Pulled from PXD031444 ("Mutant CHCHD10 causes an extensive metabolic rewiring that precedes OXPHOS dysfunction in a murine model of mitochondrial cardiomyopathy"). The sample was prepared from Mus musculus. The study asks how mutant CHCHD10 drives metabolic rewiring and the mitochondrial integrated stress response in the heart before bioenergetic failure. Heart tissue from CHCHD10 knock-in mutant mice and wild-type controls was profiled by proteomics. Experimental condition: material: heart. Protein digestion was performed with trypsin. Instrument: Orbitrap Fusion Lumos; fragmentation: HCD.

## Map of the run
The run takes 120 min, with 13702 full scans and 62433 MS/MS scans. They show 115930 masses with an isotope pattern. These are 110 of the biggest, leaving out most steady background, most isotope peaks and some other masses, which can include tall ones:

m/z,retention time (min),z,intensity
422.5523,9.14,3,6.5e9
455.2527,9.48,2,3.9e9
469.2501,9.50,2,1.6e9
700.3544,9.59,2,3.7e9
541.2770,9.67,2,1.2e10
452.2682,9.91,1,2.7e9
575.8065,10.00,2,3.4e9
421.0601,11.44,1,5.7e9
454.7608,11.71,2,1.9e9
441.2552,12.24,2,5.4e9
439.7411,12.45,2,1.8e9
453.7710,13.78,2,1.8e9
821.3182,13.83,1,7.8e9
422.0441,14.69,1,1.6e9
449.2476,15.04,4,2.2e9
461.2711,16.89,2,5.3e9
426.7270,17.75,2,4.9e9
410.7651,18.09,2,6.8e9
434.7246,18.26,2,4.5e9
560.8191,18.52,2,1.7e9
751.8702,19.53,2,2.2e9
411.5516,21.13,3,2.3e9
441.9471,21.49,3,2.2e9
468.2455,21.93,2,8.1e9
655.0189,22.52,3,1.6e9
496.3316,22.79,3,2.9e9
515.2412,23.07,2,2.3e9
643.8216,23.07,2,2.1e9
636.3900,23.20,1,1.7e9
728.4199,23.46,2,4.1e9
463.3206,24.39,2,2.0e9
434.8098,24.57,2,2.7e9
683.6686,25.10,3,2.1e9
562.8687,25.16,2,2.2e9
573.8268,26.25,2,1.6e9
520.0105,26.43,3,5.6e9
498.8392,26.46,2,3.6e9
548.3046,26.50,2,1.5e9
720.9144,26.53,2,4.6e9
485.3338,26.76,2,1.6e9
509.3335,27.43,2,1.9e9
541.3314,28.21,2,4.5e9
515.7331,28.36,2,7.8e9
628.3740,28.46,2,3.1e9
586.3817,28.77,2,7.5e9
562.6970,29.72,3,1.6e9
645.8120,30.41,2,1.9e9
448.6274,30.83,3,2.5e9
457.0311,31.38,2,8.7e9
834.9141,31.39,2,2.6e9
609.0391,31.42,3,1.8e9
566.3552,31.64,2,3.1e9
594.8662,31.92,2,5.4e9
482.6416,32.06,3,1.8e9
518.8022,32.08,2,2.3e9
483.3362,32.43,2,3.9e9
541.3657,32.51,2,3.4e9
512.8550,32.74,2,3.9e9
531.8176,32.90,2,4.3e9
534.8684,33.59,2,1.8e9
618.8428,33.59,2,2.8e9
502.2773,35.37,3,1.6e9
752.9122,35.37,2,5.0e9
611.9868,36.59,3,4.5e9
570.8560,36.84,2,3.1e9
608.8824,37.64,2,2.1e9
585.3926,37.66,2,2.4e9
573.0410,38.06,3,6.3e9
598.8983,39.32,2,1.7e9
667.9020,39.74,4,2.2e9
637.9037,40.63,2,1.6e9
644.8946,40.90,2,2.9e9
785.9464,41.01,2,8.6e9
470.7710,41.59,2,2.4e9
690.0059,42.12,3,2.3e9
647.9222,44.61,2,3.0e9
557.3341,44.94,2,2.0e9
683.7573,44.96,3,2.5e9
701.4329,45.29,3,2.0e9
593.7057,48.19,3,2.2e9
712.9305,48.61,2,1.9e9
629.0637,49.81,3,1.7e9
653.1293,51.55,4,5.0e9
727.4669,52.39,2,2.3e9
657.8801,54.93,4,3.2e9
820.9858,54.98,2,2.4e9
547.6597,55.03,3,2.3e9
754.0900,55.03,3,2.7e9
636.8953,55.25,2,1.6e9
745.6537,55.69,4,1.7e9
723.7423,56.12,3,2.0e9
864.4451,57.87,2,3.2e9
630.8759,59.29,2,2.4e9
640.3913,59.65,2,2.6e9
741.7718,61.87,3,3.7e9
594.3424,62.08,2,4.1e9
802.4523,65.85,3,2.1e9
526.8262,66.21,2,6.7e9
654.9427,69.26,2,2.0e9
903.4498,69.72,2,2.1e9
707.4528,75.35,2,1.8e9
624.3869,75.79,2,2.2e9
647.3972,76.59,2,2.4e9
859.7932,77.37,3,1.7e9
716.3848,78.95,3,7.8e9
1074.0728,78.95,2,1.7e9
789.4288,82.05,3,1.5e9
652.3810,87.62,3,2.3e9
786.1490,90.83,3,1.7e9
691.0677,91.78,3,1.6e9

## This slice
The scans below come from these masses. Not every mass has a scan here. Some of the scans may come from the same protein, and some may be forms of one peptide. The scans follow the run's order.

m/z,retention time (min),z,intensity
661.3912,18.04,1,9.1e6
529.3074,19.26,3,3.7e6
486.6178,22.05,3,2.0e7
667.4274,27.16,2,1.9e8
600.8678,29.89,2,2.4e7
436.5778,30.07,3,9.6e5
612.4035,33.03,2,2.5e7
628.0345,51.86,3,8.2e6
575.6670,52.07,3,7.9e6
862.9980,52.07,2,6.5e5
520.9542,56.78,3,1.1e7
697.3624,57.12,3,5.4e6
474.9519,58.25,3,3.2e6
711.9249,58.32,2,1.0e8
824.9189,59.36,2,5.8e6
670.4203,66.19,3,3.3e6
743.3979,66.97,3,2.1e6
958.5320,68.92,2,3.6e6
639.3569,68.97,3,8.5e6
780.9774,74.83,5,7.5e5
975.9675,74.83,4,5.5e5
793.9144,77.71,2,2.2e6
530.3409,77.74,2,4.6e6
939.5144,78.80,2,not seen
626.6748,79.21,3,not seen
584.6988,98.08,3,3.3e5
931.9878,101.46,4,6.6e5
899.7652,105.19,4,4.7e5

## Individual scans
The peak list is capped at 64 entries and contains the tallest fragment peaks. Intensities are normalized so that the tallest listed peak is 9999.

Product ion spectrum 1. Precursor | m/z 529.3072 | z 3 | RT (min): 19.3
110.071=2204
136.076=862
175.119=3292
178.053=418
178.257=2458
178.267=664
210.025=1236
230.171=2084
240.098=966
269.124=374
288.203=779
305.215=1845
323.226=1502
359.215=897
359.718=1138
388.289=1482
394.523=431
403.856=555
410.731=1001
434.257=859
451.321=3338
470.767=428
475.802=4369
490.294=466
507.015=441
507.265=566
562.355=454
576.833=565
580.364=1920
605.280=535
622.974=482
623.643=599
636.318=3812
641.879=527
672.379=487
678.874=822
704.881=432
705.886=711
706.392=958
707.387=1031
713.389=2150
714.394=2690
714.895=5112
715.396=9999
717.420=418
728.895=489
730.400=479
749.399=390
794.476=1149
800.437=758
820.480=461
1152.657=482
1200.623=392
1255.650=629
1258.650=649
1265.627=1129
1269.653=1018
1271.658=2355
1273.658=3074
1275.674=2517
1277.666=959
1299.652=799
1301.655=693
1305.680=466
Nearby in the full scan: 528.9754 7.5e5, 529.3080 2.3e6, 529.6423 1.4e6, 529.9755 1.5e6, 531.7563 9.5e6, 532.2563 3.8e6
Assignments: 175.119: y1, 475.802: y5(2+), 1152.657: y7, 576.833: y7(2+), 434.257: b1, 636.318: b3, 749.399: b4, 641.879: b6(2+), 820.480: y4-NH3, 305.215: whole tag
Top candidate: [TMTpro]-ESDITK[TMTpro]ER
Match confidence: 98%
From: T-complex protein 1 subunit alpha (Tcp1, P11983)

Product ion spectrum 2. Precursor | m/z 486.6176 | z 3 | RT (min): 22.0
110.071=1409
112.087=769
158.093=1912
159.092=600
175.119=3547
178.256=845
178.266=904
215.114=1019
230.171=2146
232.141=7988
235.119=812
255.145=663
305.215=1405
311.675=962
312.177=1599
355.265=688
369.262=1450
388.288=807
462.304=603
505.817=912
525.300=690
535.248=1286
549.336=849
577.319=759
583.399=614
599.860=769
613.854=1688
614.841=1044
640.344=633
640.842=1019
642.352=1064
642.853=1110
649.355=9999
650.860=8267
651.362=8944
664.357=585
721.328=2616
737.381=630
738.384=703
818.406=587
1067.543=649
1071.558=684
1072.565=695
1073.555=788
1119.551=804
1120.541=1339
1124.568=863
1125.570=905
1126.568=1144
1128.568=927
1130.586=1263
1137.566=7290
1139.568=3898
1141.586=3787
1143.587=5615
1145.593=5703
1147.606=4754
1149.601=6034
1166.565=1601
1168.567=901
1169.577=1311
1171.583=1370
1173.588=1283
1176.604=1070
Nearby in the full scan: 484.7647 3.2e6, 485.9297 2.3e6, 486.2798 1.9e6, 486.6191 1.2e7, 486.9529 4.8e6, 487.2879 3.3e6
Assignments: 175.119: y1, 232.141: y2, 535.248: y5, 721.328: y6, 369.262: b1(2+), 462.304: b2(2+), 505.817: b3(2+), 549.336: b4(2+), 613.854: b5(2+), 158.093: y1-NH3, 215.114: y2-NH3, 112.087: R-NH3 immonium, 159.092: W immonium, 305.215: whole tag
Top candidate: [TMTpro]-K[TMTpro]WSSEGR
Match confidence: 99%
From: Inactive ADP-ribosyltransferase ARH2 (Adprhl1, Q8BGK2)

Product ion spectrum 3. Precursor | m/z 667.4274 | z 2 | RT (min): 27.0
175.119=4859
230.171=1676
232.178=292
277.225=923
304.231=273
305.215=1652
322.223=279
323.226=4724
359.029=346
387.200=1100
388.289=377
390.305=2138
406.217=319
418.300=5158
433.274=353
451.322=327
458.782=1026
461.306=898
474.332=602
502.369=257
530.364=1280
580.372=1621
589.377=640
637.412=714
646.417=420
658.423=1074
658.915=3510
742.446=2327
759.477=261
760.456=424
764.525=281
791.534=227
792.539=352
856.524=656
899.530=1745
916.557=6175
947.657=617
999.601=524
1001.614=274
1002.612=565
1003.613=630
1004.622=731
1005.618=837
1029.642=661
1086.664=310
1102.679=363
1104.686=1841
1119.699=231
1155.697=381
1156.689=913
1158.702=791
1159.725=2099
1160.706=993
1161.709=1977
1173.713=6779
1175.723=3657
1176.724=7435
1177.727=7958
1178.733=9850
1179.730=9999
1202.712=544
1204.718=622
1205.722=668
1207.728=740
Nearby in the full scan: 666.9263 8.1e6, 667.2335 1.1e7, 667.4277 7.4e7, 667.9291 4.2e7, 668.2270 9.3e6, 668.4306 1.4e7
Assignments: 451.322: y1, 764.525: y4, 433.274: b2, 658.423: parent-H2O(2+), 658.915: parent-NH3(2+), 305.215: whole tag
Top candidate: [TMTpro]-AGHSLIK[TMTpro]
Match confidence: 50%
From: Unconventional myosin-Ib (Myo1b, P46735), if the peptide is right

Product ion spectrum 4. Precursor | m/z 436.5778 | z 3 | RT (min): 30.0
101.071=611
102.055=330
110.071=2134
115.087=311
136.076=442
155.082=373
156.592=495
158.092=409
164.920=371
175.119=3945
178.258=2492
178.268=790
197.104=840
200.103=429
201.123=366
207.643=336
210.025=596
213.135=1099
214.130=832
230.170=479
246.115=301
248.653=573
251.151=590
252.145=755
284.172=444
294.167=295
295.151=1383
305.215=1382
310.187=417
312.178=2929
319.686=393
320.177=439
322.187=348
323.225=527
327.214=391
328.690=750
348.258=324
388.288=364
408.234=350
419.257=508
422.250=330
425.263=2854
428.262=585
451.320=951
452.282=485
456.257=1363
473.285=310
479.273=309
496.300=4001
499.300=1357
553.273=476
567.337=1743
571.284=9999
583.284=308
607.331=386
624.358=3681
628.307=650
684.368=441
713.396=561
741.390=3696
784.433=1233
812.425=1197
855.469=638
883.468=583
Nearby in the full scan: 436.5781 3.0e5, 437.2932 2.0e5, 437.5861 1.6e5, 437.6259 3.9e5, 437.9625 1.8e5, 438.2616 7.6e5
Assignments: 175.119: y1, 312.178: y2, 156.592: y2(2+), 425.263: y3, 213.135: y3(2+), 496.300: y4, 248.653: y4(2+), 567.337: y5, 284.172: y5(2+), 624.358: y6, 214.130: b2, 327.214: b3, 456.257: b4, 571.284: b5, 684.368: b6, 741.390: b7, 812.425: b8, 883.468: b9, 158.092: y1-NH3, 294.167: y2-H2O, 295.151: y2-NH3, 408.234: y3-NH3, 479.273: y4-NH3, 607.331: y6-NH3, 197.104: b2-NH3, 310.187: b3-NH3, 553.273: b5-H2O, 428.262: a4, 713.396: a7, 784.433: a8, 855.469: a9, 200.103: GAA internal, 251.151: LH internal, 322.187: ALH internal, 102.055: E immonium, 110.071: H immonium
Top candidate: GRLEDLGAALHR
Match confidence: 99%
From: Inactive ADP-ribosyltransferase ARH2 (Adprhl1, Q8BGK2)

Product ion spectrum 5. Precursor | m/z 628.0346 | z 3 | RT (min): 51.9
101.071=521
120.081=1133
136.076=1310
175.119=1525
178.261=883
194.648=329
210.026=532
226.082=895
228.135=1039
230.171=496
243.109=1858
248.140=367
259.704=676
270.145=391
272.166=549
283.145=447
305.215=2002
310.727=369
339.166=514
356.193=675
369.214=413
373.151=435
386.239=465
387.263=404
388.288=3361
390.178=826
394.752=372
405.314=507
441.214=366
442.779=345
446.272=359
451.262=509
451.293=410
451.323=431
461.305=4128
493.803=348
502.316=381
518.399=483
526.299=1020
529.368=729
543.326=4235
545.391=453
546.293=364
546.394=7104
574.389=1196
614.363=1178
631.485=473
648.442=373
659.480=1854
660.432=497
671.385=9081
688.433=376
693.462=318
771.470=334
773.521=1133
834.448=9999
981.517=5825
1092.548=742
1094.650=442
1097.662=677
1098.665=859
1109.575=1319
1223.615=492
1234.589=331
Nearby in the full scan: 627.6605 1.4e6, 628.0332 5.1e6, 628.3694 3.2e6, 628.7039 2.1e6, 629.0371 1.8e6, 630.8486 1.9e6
Assignments: 175.119: y1, 446.272: y4, 543.326: y5, 272.166: y5(2+), 614.363: y6, 671.385: y7, 834.448: y8, 981.517: y9, 1109.575: y10, 1223.615: y11, 546.394: b2, 659.480: b3, 773.521: b4, 387.263: b4(2+), 451.293: b5(2+), 526.299: y5-NH3, 1092.548: y10-NH3, 529.368: b2-NH3, 442.779: b5-NH3(2+), 518.399: a2, 631.485: a3, 228.135: IN internal, 243.109: NQ internal, 270.145: APT internal, 356.193: INQ internal, 369.214: PTAV internal, 390.178: NQF internal, 101.071: Q immonium, 120.081: F immonium, 136.076: Y immonium, 305.215: whole tag
Top candidate: LK[TMTpro]INQFYGAPTAVR
Match confidence: 99%
From: Acetyl-coenzyme A synthetase 2-like, mitochondrial (Acss1, Q99NB1)

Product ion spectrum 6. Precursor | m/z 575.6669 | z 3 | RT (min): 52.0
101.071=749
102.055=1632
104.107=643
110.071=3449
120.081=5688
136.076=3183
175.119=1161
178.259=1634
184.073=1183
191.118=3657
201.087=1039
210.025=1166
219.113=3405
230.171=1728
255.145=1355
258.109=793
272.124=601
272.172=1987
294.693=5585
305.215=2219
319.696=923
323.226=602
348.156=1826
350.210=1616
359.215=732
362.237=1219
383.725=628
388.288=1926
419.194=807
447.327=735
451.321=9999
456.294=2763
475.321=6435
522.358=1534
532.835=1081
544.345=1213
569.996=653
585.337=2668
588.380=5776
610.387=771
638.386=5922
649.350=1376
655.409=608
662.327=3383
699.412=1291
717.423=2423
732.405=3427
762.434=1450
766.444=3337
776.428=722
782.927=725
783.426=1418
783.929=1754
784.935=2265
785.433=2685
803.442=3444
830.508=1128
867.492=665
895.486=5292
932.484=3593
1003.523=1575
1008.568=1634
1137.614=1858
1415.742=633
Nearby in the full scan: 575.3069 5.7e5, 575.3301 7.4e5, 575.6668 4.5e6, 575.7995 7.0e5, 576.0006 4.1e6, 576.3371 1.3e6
Assignments: 451.321: y1, 588.380: y2, 294.693: y2(2+), 717.423: y3, 359.215: y3(2+), 830.508: y4, 362.237: b1, 475.321: b2, 638.386: b3, 766.444: b4, 895.486: b5, 1008.568: b6, 1137.614: b7, 699.412: y3-H2O, 350.210: y3-H2O(2+), 447.327: a2, 610.387: a3, 867.492: a5, 569.996: parent-NH3(3+), 258.109: QE internal, 101.071: Q immonium, 102.055: E immonium, 110.071: H immonium, 136.076: Y immonium, 305.215: whole tag
Top candidate: [TMTpro]-GLYQELEHK[TMTpro]
Match confidence: 99%
From: Inactive ADP-ribosyltransferase ARH2 (Adprhl1, Q8BGK2)

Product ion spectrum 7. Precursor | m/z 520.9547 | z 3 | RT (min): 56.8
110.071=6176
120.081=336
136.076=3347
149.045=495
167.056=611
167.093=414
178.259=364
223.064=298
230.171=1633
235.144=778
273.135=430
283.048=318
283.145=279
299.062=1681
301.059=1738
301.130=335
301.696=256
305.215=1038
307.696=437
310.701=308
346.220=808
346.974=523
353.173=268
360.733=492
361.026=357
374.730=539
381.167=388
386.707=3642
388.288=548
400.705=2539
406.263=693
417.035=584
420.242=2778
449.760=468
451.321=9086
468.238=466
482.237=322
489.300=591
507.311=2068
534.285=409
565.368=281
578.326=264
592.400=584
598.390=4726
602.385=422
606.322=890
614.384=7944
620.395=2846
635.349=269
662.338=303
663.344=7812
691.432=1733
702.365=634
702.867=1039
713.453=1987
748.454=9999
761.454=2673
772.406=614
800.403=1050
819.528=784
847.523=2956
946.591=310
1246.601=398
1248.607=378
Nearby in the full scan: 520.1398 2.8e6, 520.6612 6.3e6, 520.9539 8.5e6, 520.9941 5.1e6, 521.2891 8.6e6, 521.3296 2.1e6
Assignments: 451.321: y1, 598.390: y2, 761.454: y3, 449.760: y4(2+), 420.242: b1, 606.322: b2, 663.344: b3, 800.403: b4, 400.705: b4(2+), 482.237: b5(2+), 578.326: a2, 635.349: a3, 772.406: a4, 273.135: HY-CO internal, 301.130: HY internal, 381.167: WGH internal, 110.071: H immonium, 120.081: F immonium, 136.076: Y immonium, 305.215: whole tag
Top candidate: [TMTpro]-DWGHYFK[TMTpro]
Match confidence: 99%
From: Keratin, type I cytoskeletal 18 (Krt18, P05784) (or a close relative)

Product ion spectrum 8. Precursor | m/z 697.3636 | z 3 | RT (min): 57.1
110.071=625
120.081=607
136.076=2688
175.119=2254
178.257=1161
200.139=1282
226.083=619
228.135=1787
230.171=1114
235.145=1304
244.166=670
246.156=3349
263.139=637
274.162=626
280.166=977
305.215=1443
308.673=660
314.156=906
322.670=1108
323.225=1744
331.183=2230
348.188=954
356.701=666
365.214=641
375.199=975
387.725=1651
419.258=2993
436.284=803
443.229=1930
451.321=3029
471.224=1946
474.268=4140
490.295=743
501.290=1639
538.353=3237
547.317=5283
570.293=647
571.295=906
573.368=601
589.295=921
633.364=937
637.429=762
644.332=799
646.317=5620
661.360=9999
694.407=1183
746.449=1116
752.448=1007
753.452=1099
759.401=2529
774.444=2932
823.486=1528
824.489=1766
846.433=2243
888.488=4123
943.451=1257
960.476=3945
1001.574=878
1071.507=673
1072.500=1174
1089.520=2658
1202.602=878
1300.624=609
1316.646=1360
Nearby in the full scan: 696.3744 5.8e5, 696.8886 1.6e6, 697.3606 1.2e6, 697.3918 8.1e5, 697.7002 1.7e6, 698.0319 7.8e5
Assignments: 175.119: y1, 246.156: y2, 375.199: y3, 474.268: y4, 589.295: y5, 646.317: y6, 759.401: y7, 846.433: y8, 960.476: y9, 1089.520: y10, 1202.602: y11, 1316.646: y12, 419.258: b1, 547.317: b2, 661.360: b3, 774.444: b4, 888.488: b5, 1001.574: b6, 943.451: y9-NH3, 1071.507: y10-H2O, 1072.500: y10-NH3, 644.332: b3-NH3, 633.364: a3, 746.449: a4, 200.139: NI-CO internal, 228.135: NI internal, 471.224: NLEN internal, 305.215: whole tag
Top candidate: [TMTpro]-NQNINLENSLGDVEAR
Match confidence: 99%
From: Keratin, type I cytoskeletal 18 (Krt18, P05784) (or a close relative)

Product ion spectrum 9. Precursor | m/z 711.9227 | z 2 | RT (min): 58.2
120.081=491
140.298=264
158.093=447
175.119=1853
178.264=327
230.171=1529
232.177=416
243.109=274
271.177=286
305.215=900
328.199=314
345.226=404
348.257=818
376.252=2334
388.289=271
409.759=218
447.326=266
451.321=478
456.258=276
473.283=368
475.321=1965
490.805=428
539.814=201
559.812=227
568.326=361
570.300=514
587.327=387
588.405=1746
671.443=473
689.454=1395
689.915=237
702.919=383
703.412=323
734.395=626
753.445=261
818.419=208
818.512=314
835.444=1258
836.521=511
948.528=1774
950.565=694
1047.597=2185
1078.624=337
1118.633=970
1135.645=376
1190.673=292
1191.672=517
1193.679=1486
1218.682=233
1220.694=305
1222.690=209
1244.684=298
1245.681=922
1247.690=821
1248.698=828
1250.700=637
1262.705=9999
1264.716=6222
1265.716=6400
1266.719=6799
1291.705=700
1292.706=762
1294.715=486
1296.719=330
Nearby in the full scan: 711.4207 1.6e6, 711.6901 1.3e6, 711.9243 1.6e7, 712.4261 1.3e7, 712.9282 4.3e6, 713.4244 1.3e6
Assignments: 175.119: y1, 345.226: y3, 473.283: y4, 587.327: y5, 734.395: y6, 835.444: y7, 948.528: y8, 1047.597: y9, 376.252: b1, 475.321: b2, 588.405: b3, 689.454: b4, 836.521: b5, 950.565: b6, 1078.624: b7, 1135.645: b8, 158.093: y1-NH3, 271.177: y2-NH3, 328.199: y3-NH3, 456.258: y4-NH3, 570.300: y5-NH3, 818.419: y7-NH3, 671.443: b4-H2O, 818.512: b5-H2O, 348.257: a1, 447.326: a2, 702.919: parent-H2O(2+), 703.412: parent-NH3(2+), 120.081: F immonium, 305.215: whole tag
Top candidate: [TMTpro]-AVITFNQGLR
Match confidence: 99%
From: Acetyl-coenzyme A synthetase 2-like, mitochondrial (Acss1, Q99NB1)

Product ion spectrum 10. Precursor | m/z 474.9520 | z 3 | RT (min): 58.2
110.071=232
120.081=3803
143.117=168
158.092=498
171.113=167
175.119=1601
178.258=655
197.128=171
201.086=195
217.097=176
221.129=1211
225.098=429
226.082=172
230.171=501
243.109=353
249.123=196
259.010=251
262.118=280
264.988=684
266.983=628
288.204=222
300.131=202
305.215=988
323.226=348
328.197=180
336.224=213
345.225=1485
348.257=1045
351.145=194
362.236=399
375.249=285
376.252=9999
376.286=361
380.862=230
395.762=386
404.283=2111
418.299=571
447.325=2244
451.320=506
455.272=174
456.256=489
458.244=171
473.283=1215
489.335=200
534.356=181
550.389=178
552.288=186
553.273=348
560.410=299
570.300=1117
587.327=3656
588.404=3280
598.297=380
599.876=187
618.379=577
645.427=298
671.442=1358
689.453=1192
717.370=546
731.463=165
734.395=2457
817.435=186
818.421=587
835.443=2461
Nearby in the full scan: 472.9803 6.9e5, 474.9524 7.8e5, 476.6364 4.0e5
The same neutral mass as scan 9, at another charge and at about the same time. Shared peaks include scan 9's b3, b4, y1, y3, y4, y5, y6 and y7.
Assignments: 175.119: y1, 288.204: y2, 345.225: y3, 473.283: y4, 587.327: y5, 734.395: y6, 835.443: y7, 376.252: b1, 588.404: b3, 689.453: b4, 158.092: y1-NH3, 328.197: y3-NH3, 455.272: y4-H2O, 456.256: y4-NH3, 570.300: y5-NH3, 717.370: y6-NH3, 817.435: y7-H2O, 818.421: y7-NH3, 671.442: b4-H2O, 348.257: a1, 447.325: a2, 560.410: a3, 143.117: GL-CO internal, 171.113: GL internal, 221.129: TF-CO internal, 243.109: NQ internal, 249.123: TF internal, 262.118: FN internal, 300.131: NQG internal, 120.081: F immonium, 305.215: whole tag
Top candidate: [TMTpro]-AVITFNQGLR
Match confidence: 99%
From: Acetyl-coenzyme A synthetase 2-like, mitochondrial (Acss1, Q99NB1)

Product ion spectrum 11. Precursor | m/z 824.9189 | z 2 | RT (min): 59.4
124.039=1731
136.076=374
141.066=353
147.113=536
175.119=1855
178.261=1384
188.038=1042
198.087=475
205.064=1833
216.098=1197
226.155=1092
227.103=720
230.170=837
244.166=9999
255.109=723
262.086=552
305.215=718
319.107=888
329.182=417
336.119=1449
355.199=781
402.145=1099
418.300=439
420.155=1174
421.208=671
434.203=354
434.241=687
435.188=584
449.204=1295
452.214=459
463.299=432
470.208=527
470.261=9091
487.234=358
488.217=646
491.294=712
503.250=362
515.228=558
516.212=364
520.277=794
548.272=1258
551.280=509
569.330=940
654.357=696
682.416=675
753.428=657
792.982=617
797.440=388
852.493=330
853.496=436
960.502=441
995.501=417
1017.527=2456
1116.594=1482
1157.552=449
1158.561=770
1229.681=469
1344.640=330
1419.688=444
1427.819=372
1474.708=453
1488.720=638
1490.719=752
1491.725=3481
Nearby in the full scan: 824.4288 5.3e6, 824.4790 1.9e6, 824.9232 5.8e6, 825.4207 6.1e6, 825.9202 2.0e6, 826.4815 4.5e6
Assignments: 175.119: y1, 491.294: b1, 654.357: b2, 753.428: b3, 852.493: b4, 1474.708: b9, 463.299: a1, 136.076: Y immonium, 305.215: whole tag
Top candidate: [TMTpro]-WYVVQTDYDR
Match confidence: 90%
From: Acid ceramidase (Asah1, Q9WV54) (or a close relative)

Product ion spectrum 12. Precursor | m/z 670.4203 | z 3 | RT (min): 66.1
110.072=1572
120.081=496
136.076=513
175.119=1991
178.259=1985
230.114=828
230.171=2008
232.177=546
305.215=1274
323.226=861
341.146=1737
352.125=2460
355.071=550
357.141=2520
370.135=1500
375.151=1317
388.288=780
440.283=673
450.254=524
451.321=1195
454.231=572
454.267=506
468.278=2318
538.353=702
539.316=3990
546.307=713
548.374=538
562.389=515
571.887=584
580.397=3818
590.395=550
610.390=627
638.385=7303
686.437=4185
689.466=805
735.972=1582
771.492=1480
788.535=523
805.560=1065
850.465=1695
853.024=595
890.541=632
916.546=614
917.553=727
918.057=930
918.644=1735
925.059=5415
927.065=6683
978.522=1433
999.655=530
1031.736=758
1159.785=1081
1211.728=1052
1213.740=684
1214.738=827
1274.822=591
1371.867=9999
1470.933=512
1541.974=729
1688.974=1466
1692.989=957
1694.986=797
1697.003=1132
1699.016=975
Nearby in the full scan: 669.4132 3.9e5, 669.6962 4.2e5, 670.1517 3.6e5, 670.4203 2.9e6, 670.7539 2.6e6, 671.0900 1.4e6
Assignments: 175.119: y1, 805.560: y4, 918.644: y5, 1031.736: y6, 1159.785: y7, 580.397: y7(2+), 1274.822: y8, 1371.867: y9, 686.437: y9(2+), 1470.933: y10, 735.972: y10(2+), 1541.974: y11, 771.492: y11(2+), 468.278: b1, 539.316: b2, 638.385: b3, 850.465: b5, 978.522: b6, 590.395: y2-NH3, 689.466: y3-NH3, 788.535: y4-NH3, 571.887: y7-NH3(2+), 440.283: a1, 610.390: a3, 341.146: PDQ internal, 454.231: PDQI internal, 136.076: Y immonium, 305.215: whole tag
Top candidate: [TMTpro]-YAVPDQILVVK[TMTpro]R
Match confidence: 99%
From: Acetyl-coenzyme A synthetase 2-like, mitochondrial (Acss1, Q99NB1)

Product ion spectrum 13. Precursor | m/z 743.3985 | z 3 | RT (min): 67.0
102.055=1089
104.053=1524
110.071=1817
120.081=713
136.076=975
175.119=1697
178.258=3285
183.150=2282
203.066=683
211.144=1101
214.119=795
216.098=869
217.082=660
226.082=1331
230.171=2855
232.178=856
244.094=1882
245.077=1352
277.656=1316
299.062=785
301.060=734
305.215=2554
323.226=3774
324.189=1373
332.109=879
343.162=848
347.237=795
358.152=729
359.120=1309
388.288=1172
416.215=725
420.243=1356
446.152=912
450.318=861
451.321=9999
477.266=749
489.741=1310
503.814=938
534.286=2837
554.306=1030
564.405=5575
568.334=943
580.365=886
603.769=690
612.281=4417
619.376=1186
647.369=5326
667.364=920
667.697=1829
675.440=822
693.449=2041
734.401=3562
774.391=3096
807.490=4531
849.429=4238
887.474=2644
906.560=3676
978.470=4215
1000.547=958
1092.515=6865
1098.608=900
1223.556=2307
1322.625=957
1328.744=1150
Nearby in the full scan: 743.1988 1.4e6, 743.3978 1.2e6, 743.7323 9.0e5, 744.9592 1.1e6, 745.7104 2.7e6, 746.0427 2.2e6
Assignments: 451.321: y1, 564.405: y2, 693.449: y3, 807.490: y4, 906.560: y5, 420.243: b1, 534.286: b2, 647.369: b3, 734.401: b4, 849.429: b5, 978.470: b6, 1092.515: b7, 1223.556: b8, 1322.625: b9, 675.440: y3-H2O, 619.376: a3, 203.066: SD internal, 214.119: VN internal, 216.098: EN-CO internal, 217.082: DE-CO internal, 226.082: EN-H2O internal, 244.094: EN internal, 245.077: DE internal, 332.109: SDE internal, 343.162: VNE internal, 359.120: DEN internal, 446.152: SDEN internal, 102.055: E immonium, 104.053: M immonium, 305.215: whole tag
Top candidate: [TMTpro]-DNISDENMVVNELK[TMTpro]
Match confidence: 99%
From: Acetyl-coenzyme A synthetase 2-like, mitochondrial (Acss1, Q99NB1)

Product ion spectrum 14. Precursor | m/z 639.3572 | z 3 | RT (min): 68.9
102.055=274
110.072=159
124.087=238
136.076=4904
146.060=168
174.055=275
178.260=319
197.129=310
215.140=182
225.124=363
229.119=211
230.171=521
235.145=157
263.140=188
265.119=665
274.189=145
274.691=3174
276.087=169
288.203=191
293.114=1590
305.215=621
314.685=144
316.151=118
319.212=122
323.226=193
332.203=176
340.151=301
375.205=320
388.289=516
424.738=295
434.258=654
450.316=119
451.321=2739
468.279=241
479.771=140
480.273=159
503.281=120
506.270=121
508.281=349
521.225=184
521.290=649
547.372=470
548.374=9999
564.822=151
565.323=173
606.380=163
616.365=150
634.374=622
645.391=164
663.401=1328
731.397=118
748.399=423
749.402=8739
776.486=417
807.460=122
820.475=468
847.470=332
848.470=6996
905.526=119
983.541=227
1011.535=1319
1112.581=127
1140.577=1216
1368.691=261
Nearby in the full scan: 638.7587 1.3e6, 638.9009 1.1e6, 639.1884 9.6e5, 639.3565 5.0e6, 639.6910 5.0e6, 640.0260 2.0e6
Assignments: 451.321: y1, 548.374: y2, 274.691: y2(2+), 663.401: y3, 332.203: y3(2+), 776.486: y4, 905.526: y5, 434.258: b1, 521.290: b2, 634.374: b3, 749.402: b4, 848.470: b5, 1011.535: b6, 1140.577: b7, 1368.691: b9, 645.391: y3-H2O, 503.281: b2-H2O, 616.365: b3-H2O, 731.397: b4-H2O, 606.380: a3, 820.475: a5, 983.541: a6, 1112.581: a7, 229.119: LD internal, 235.145: VY-CO internal, 263.140: VY internal, 265.119: YE-CO internal, 293.114: YE internal, 316.151: SLD internal, 521.225: YELD internal, 102.055: E immonium, 136.076: Y immonium, 305.215: whole tag
Top candidate: [TMTpro]-ESLDVYELDPK[TMTpro]
Match confidence: 99%
From: Acid ceramidase (Asah1, Q9WV54)

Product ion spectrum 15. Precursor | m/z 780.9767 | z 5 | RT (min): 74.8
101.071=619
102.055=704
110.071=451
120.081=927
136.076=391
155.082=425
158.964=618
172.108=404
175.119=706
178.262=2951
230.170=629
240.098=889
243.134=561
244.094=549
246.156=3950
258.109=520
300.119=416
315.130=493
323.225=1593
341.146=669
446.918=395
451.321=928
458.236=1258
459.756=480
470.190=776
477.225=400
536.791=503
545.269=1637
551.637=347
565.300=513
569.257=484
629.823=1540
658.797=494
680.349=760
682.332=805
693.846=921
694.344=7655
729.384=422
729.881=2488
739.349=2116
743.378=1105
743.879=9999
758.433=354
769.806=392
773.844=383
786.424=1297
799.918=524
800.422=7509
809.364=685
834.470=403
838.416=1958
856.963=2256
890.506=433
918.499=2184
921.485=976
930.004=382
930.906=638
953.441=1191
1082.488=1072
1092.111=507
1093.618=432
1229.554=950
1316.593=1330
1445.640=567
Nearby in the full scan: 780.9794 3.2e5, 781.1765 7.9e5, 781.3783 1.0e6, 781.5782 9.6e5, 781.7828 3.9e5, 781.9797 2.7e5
Assignments: 175.119: y1, 246.156: y2, 458.236: y4, 545.269: y5, 682.332: y6, 739.349: y7, 838.416: y8, 953.441: y9, 477.225: y9(2+), 1082.488: y10, 1229.554: y11, 1316.593: y12, 658.797: y12(2+), 1445.640: y13, 773.844: y14(2+), 809.364: y15(2+), 930.906: y18(2+), 918.499: b5, 459.756: b5(2+), 536.791: b7(2+), 565.300: b8(2+), 629.823: b9(2+), 694.344: b10(2+), 743.879: b11(2+), 800.422: b12(2+), 856.963: b13(2+), 921.485: b14(2+), 890.506: a5, 155.082: PG internal, 240.098: EQ-H2O internal, 243.134: LE internal, 244.094: GGE internal, 258.109: EQ internal, 300.119: SPD internal, 315.130: AGAD internal, 341.146: PGGE internal, 470.190: PGGEE internal, 569.257: PGGEEV internal, 101.071: Q immonium, 102.055: E immonium, 110.071: H immonium, 120.081: F immonium
Top candidate: [TMTpro]-FLSEHPGGEEVLLEQAGADATESFEDVGHSPDAR
Match confidence: 99%
From: Cytochrome b5 type B (Cyb5b, Q9CQX2)

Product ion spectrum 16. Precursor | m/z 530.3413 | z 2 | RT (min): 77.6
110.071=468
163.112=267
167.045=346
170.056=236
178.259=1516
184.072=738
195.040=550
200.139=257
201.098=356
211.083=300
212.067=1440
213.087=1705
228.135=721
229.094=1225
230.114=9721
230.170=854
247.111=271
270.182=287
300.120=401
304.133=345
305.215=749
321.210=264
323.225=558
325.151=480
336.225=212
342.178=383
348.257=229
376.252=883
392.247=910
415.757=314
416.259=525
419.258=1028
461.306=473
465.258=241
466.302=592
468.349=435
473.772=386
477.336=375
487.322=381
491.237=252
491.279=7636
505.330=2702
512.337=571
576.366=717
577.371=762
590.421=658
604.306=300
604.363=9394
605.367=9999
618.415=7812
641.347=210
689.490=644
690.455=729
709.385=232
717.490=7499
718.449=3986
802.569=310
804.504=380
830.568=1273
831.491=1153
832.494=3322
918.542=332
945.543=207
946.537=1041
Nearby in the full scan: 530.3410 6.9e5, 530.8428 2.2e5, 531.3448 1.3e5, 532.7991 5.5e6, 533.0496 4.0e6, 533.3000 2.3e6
Assignments: 230.114: y2, 392.247: b1, 505.330: b2, 618.415: b3, 717.490: b4, 830.568: b5, 213.087: y2-NH3, 487.322: b2-H2O, 477.336: a2, 590.421: a3, 689.490: a4, 802.569: a5, 305.215: whole tag
Top candidate: [TMTpro]-SLLVIPN
Match confidence: 90%
From: T-complex protein 1 subunit alpha (Tcp1, P11983)

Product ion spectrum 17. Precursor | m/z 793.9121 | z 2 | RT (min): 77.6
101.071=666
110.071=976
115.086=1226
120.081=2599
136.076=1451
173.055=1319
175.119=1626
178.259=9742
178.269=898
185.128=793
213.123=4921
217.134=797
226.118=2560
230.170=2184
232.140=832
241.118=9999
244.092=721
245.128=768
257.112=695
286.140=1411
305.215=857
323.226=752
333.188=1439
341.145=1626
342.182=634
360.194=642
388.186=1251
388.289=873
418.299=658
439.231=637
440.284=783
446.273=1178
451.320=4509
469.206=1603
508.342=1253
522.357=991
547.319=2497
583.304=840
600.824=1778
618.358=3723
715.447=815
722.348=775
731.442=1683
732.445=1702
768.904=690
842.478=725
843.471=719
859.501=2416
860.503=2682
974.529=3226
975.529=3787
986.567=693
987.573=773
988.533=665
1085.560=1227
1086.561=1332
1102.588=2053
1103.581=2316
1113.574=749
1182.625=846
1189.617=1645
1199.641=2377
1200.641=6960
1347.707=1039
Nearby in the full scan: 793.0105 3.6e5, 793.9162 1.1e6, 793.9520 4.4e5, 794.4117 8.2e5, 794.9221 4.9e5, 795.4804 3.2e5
Assignments: no assignments
Top candidate: no confident match

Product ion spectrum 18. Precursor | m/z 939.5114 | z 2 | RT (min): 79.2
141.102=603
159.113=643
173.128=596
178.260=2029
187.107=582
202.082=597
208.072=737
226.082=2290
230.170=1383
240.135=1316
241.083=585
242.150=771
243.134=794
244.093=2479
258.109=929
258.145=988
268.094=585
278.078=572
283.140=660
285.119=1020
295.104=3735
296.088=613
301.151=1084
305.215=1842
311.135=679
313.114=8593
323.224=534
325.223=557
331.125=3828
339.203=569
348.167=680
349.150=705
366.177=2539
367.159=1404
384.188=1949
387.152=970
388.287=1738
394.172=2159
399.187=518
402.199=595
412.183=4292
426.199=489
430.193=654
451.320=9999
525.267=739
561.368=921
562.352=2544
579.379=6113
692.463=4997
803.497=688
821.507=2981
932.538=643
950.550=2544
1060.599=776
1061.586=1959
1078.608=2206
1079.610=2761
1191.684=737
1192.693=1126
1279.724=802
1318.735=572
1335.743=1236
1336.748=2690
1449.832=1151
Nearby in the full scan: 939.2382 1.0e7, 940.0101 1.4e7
Assignments: 451.320: y1, 579.379: y2, 692.463: y3, 821.507: y4, 950.550: y5, 1078.608: y6, 1191.684: y7, 1335.743: y9, 244.093: b2, 331.125: b3, 430.193: b4, 561.368: y2-H2O, 562.352: y2-NH3, 803.497: y4-H2O, 932.538: y5-H2O, 1060.599: y6-H2O, 1061.586: y6-NH3, 226.082: b2-H2O, 313.114: b3-H2O, 412.183: b4-H2O, 525.267: b5-H2O, 402.199: a4, 159.113: SV-CO internal, 187.107: SV internal, 202.082: NS internal, 240.135: LGS-H2O internal, 242.150: IQ internal, 243.134: EL internal, 258.109: QE internal, 258.145: LGS internal, 283.140: NSV-H2O internal, 301.151: NSV internal, 387.152: QEE internal, 305.215: whole tag, 1079.610: y6+i
Top candidate: ENSVLGSIQEELQK[TMTpro]
Match confidence: 99%
From: Inactive ADP-ribosyltransferase ARH2 (Adprhl1, Q8BGK2)

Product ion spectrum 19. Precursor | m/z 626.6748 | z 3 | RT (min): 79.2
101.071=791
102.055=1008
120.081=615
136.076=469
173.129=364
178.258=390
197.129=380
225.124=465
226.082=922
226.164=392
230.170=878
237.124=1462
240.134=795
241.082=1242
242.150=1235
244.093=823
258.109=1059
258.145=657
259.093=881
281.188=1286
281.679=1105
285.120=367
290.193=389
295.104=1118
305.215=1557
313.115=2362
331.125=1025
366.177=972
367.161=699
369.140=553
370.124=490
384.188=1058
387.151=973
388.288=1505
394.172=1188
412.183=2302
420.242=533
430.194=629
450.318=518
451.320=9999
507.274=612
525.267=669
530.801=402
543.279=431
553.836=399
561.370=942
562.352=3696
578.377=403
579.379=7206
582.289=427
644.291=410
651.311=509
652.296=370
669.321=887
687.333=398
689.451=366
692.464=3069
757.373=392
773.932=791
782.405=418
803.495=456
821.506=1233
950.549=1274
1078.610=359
Same neutral mass as scan 18, in a different charge state and at about the same time. Shared peaks include scan 18's b3, b4, y1, y2, y3, y4, y5 and y6.
Assignments: 451.320: y1, 226.164: y1(2+), 579.379: y2, 290.193: y2(2+), 692.464: y3, 821.506: y4, 950.549: y5, 1078.610: y6, 244.093: b2, 331.125: b3, 430.194: b4, 543.279: b5, 687.333: b7, 561.370: y2-H2O, 562.352: y2-NH3, 281.679: y2-NH3(2+), 803.495: y4-H2O, 530.801: y6-H2O(2+), 226.082: b2-H2O, 313.115: b3-H2O, 412.183: b4-H2O, 525.267: b5-H2O, 582.289: b6-H2O, 669.321: b7-H2O, 782.405: b8-H2O, 102.055: a1, 240.134: LGS-H2O internal, 241.082: EE-H2O internal, 242.150: IQ internal, 258.109: QE internal, 258.145: LGS internal, 259.093: EE internal, 369.140: QEE-H2O internal, 387.151: QEE internal, 101.071: Q immonium, 305.215: whole tag
Top candidate: ENSVLGSIQEELQK[TMTpro]
Match confidence: 99%
From: Inactive ADP-ribosyltransferase ARH2 (Adprhl1, Q8BGK2)

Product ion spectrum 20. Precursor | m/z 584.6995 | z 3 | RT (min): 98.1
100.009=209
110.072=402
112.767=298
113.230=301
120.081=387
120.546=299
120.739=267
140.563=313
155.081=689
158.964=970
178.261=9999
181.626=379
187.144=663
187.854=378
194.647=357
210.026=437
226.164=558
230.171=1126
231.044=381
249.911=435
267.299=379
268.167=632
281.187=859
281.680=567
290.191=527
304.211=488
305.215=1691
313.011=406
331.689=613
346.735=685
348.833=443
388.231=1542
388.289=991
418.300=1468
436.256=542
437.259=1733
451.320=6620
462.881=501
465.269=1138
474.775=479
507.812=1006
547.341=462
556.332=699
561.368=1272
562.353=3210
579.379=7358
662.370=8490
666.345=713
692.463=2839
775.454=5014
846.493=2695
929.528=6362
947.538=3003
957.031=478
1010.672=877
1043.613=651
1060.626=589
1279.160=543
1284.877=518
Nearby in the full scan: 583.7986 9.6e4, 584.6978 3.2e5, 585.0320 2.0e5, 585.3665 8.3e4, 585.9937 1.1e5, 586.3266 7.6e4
Assignments: 451.320: y1, 226.164: y1(2+), 579.379: y2, 290.191: y2(2+), 692.463: y3, 346.735: y3(2+), 418.300: b1, 547.341: b2, 662.370: b3, 775.454: b4, 846.493: b5, 947.538: b6, 1060.626: b7, 561.368: y2-H2O, 562.353: y2-NH3, 281.680: y2-NH3(2+), 929.528: b6-H2O, 305.215: whole tag
Top candidate: [TMTpro]-LEDLATLIQK[TMTpro]
Match confidence: 99%
From: Unconventional myosin-Ib (Myo1b, P46735)

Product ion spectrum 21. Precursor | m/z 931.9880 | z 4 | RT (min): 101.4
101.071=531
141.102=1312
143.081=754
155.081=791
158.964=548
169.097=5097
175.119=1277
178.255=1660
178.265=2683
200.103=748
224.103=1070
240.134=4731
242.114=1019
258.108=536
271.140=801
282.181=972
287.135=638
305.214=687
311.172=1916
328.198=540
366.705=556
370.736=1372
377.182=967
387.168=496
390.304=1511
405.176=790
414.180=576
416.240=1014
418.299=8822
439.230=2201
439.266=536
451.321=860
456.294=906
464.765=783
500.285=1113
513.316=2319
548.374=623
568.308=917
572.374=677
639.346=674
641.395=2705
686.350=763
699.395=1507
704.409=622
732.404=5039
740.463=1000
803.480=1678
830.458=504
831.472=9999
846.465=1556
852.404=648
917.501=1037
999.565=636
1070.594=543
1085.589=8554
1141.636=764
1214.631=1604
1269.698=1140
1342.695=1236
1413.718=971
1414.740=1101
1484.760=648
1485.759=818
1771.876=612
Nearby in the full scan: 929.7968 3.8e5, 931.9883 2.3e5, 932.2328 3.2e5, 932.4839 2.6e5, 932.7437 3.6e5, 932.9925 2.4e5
Assignments: 175.119: y1, 456.294: y4, 513.316: y5, 699.395: y6, 846.465: y7, 917.501: y8, 1085.589: y10, 1214.631: y11, 1342.695: y12, 1413.718: y13, 1484.760: y14, 418.299: b1, 572.374: b3, 732.404: b4, 831.472: b5, 999.565: b7, 1070.594: b8, 1141.636: b9, 1269.698: b10, 439.266: y4-NH3, 390.304: a1, 704.409: a4, 803.480: a5, 141.102: PA-CO internal, 143.081: AA internal, 155.081: PG internal, 169.097: PA internal, 200.103: AQ internal, 224.103: PGS-H2O internal, 240.134: PAA internal, 242.114: PGS internal, 258.108: QE internal, 271.140: AAQ internal, 282.181: PAL internal, 287.135: SAQ internal, 311.172: PAAA internal, 405.176: PGSY internal, 414.180: PGC[Carbamidomethyl]V internal, 439.230: PAAAQ internal, 568.308: PALSAQ internal, 101.071: Q immonium, 305.214: whole tag, 1485.759: y14+i
Top candidate: [TMTpro]-LPGC[Carbamidomethyl]VPAAAQPGSYPALSAQAAQEPAAFWGPLAR
Match confidence: 99%
From: Acetyl-coenzyme A synthetase 2-like, mitochondrial (Acss1, Q99NB1)

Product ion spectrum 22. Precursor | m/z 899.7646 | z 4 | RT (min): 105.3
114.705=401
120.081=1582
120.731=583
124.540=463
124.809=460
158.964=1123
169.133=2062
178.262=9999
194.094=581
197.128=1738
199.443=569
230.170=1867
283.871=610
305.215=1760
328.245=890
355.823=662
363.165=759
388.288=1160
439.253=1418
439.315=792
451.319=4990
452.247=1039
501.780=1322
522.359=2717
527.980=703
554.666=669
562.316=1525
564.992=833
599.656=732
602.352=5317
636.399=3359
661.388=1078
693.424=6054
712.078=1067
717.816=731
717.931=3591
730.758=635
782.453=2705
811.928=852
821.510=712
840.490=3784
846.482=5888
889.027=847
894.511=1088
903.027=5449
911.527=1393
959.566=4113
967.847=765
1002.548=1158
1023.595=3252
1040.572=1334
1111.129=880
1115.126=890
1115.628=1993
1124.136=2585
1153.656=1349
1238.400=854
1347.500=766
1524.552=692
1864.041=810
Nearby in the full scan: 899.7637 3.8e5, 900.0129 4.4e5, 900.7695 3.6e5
Assignments: 451.319: y1, 522.359: y2, 636.399: y3, 693.424: y4, 840.490: y5, 911.527: y6, 1040.572: y7, 1153.656: y8, 562.316: b3, 661.388: b4, 1002.548: b7, 717.931: b8(2+), 782.453: b9(2+), 846.482: b10(2+), 903.027: b11(2+), 959.566: b12(2+), 1023.595: b13(2+), 1124.136: b15(2+), 894.511: y6-NH3, 1115.126: b15-H2O(2+), 1115.628: b15-NH3(2+), 169.133: PV-CO internal, 197.128: PV internal, 439.253: PVLE internal, 120.081: F immonium, 305.215: whole tag
Top candidate: [TMTpro]-GAEVNQVK[TMTpro]EQLLQSNPVLEAFGNAK[TMTpro]
Match confidence: 99%
From: Unconventional myosin-Ib (Myo1b, P46735)

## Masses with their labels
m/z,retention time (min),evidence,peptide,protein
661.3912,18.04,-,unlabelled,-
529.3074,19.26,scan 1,[TMTpro]-ESDITK[TMTpro]ER,Tcp1
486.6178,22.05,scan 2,[TMTpro]-K[TMTpro]WSSEGR,Adprhl1
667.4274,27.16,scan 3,[TMTpro]-AGHSLIK[TMTpro] (uncertain),"Myo1b, if the peptide is right"
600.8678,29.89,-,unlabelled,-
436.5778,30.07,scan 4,GRLEDLGAALHR,Adprhl1
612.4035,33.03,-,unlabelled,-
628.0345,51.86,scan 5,LK[TMTpro]INQFYGAPTAVR,Acss1
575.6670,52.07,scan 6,[TMTpro]-GLYQELEHK[TMTpro],Adprhl1
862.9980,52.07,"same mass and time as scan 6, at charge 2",[TMTpro]-GLYQELEHK[TMTpro],Adprhl1
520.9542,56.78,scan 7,[TMTpro]-DWGHYFK[TMTpro],Krt18 (or a close relative)
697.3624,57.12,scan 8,[TMTpro]-NQNINLENSLGDVEAR,Krt18 (or a close relative)
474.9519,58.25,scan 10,[TMTpro]-AVITFNQGLR,Acss1
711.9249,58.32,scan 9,[TMTpro]-AVITFNQGLR,Acss1
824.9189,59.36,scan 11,[TMTpro]-WYVVQTDYDR,Asah1 (or a close relative)
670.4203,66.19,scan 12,[TMTpro]-YAVPDQILVVK[TMTpro]R,Acss1
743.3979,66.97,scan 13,[TMTpro]-DNISDENMVVNELK[TMTpro],Acss1
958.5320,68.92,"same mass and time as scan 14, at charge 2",[TMTpro]-ESLDVYELDPK[TMTpro],Asah1
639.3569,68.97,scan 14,[TMTpro]-ESLDVYELDPK[TMTpro],Asah1
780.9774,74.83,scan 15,[TMTpro]-FLSEHPGGEEVLLEQAGADATESFEDVGHSPDAR,Cyb5b
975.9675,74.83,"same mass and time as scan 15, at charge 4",[TMTpro]-FLSEHPGGEEVLLEQAGADATESFEDVGHSPDAR,Cyb5b
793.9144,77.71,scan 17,unlabelled,-
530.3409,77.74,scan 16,[TMTpro]-SLLVIPN,Tcp1
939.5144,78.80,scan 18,ENSVLGSIQEELQK[TMTpro],Adprhl1
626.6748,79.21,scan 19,ENSVLGSIQEELQK[TMTpro],Adprhl1
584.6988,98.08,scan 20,[TMTpro]-LEDLATLIQK[TMTpro],Myo1b
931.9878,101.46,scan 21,[TMTpro]-LPGC[Carbamidomethyl]VPAAAQPGSYPALSAQAAQEPAAFWGPLAR,Acss1
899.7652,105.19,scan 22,[TMTpro]-GAEVNQVK[TMTpro]EQLLQSNPVLEAFGNAK[TMTpro],Myo1b

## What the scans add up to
- Scans 1 and 16: 2 peptides of T-complex protein 1 subunit alpha (Tcp1, P11983). These scans cover residues 267-274 and 444-450 of its 556 residues.
- Scans 2, 4, 6, 18 and 19: 4 peptides of Inactive ADP-ribosyltransferase ARH2 (Adprhl1, Q8BGK2). These scans cover residues 25-38, 261-267 and 327-347 of its 353 residues.
- Scans 5, 9, 10, 12, 13 and 21: 5 peptides of Acetyl-coenzyme A synthetase 2-like, mitochondrial (Acss1, Q99NB1). These scans cover residues 38-71, 208-217, 372-385, 593-606 and 616-627 of its 682 residues.
- Scans 7 and 8: 2 peptides of Keratin, type I cytoskeletal 18 (Krt18, P05784). These scans cover residues 118-124 and 308-323 of its 423 residues.
- Scans 11 and 14: 2 peptides of Acid ceramidase (Asah1, Q9WV54). These scans cover residues 299-309 and 313-322 of its 394 residues. 1 of the peptides could also come from a close relative.
- Scans 20 and 22: 2 peptides of Unconventional myosin-Ib (Myo1b, P46735). These scans cover residues 132-156 and 704-713 of its 1107 residues. Scan 3 may belong here too.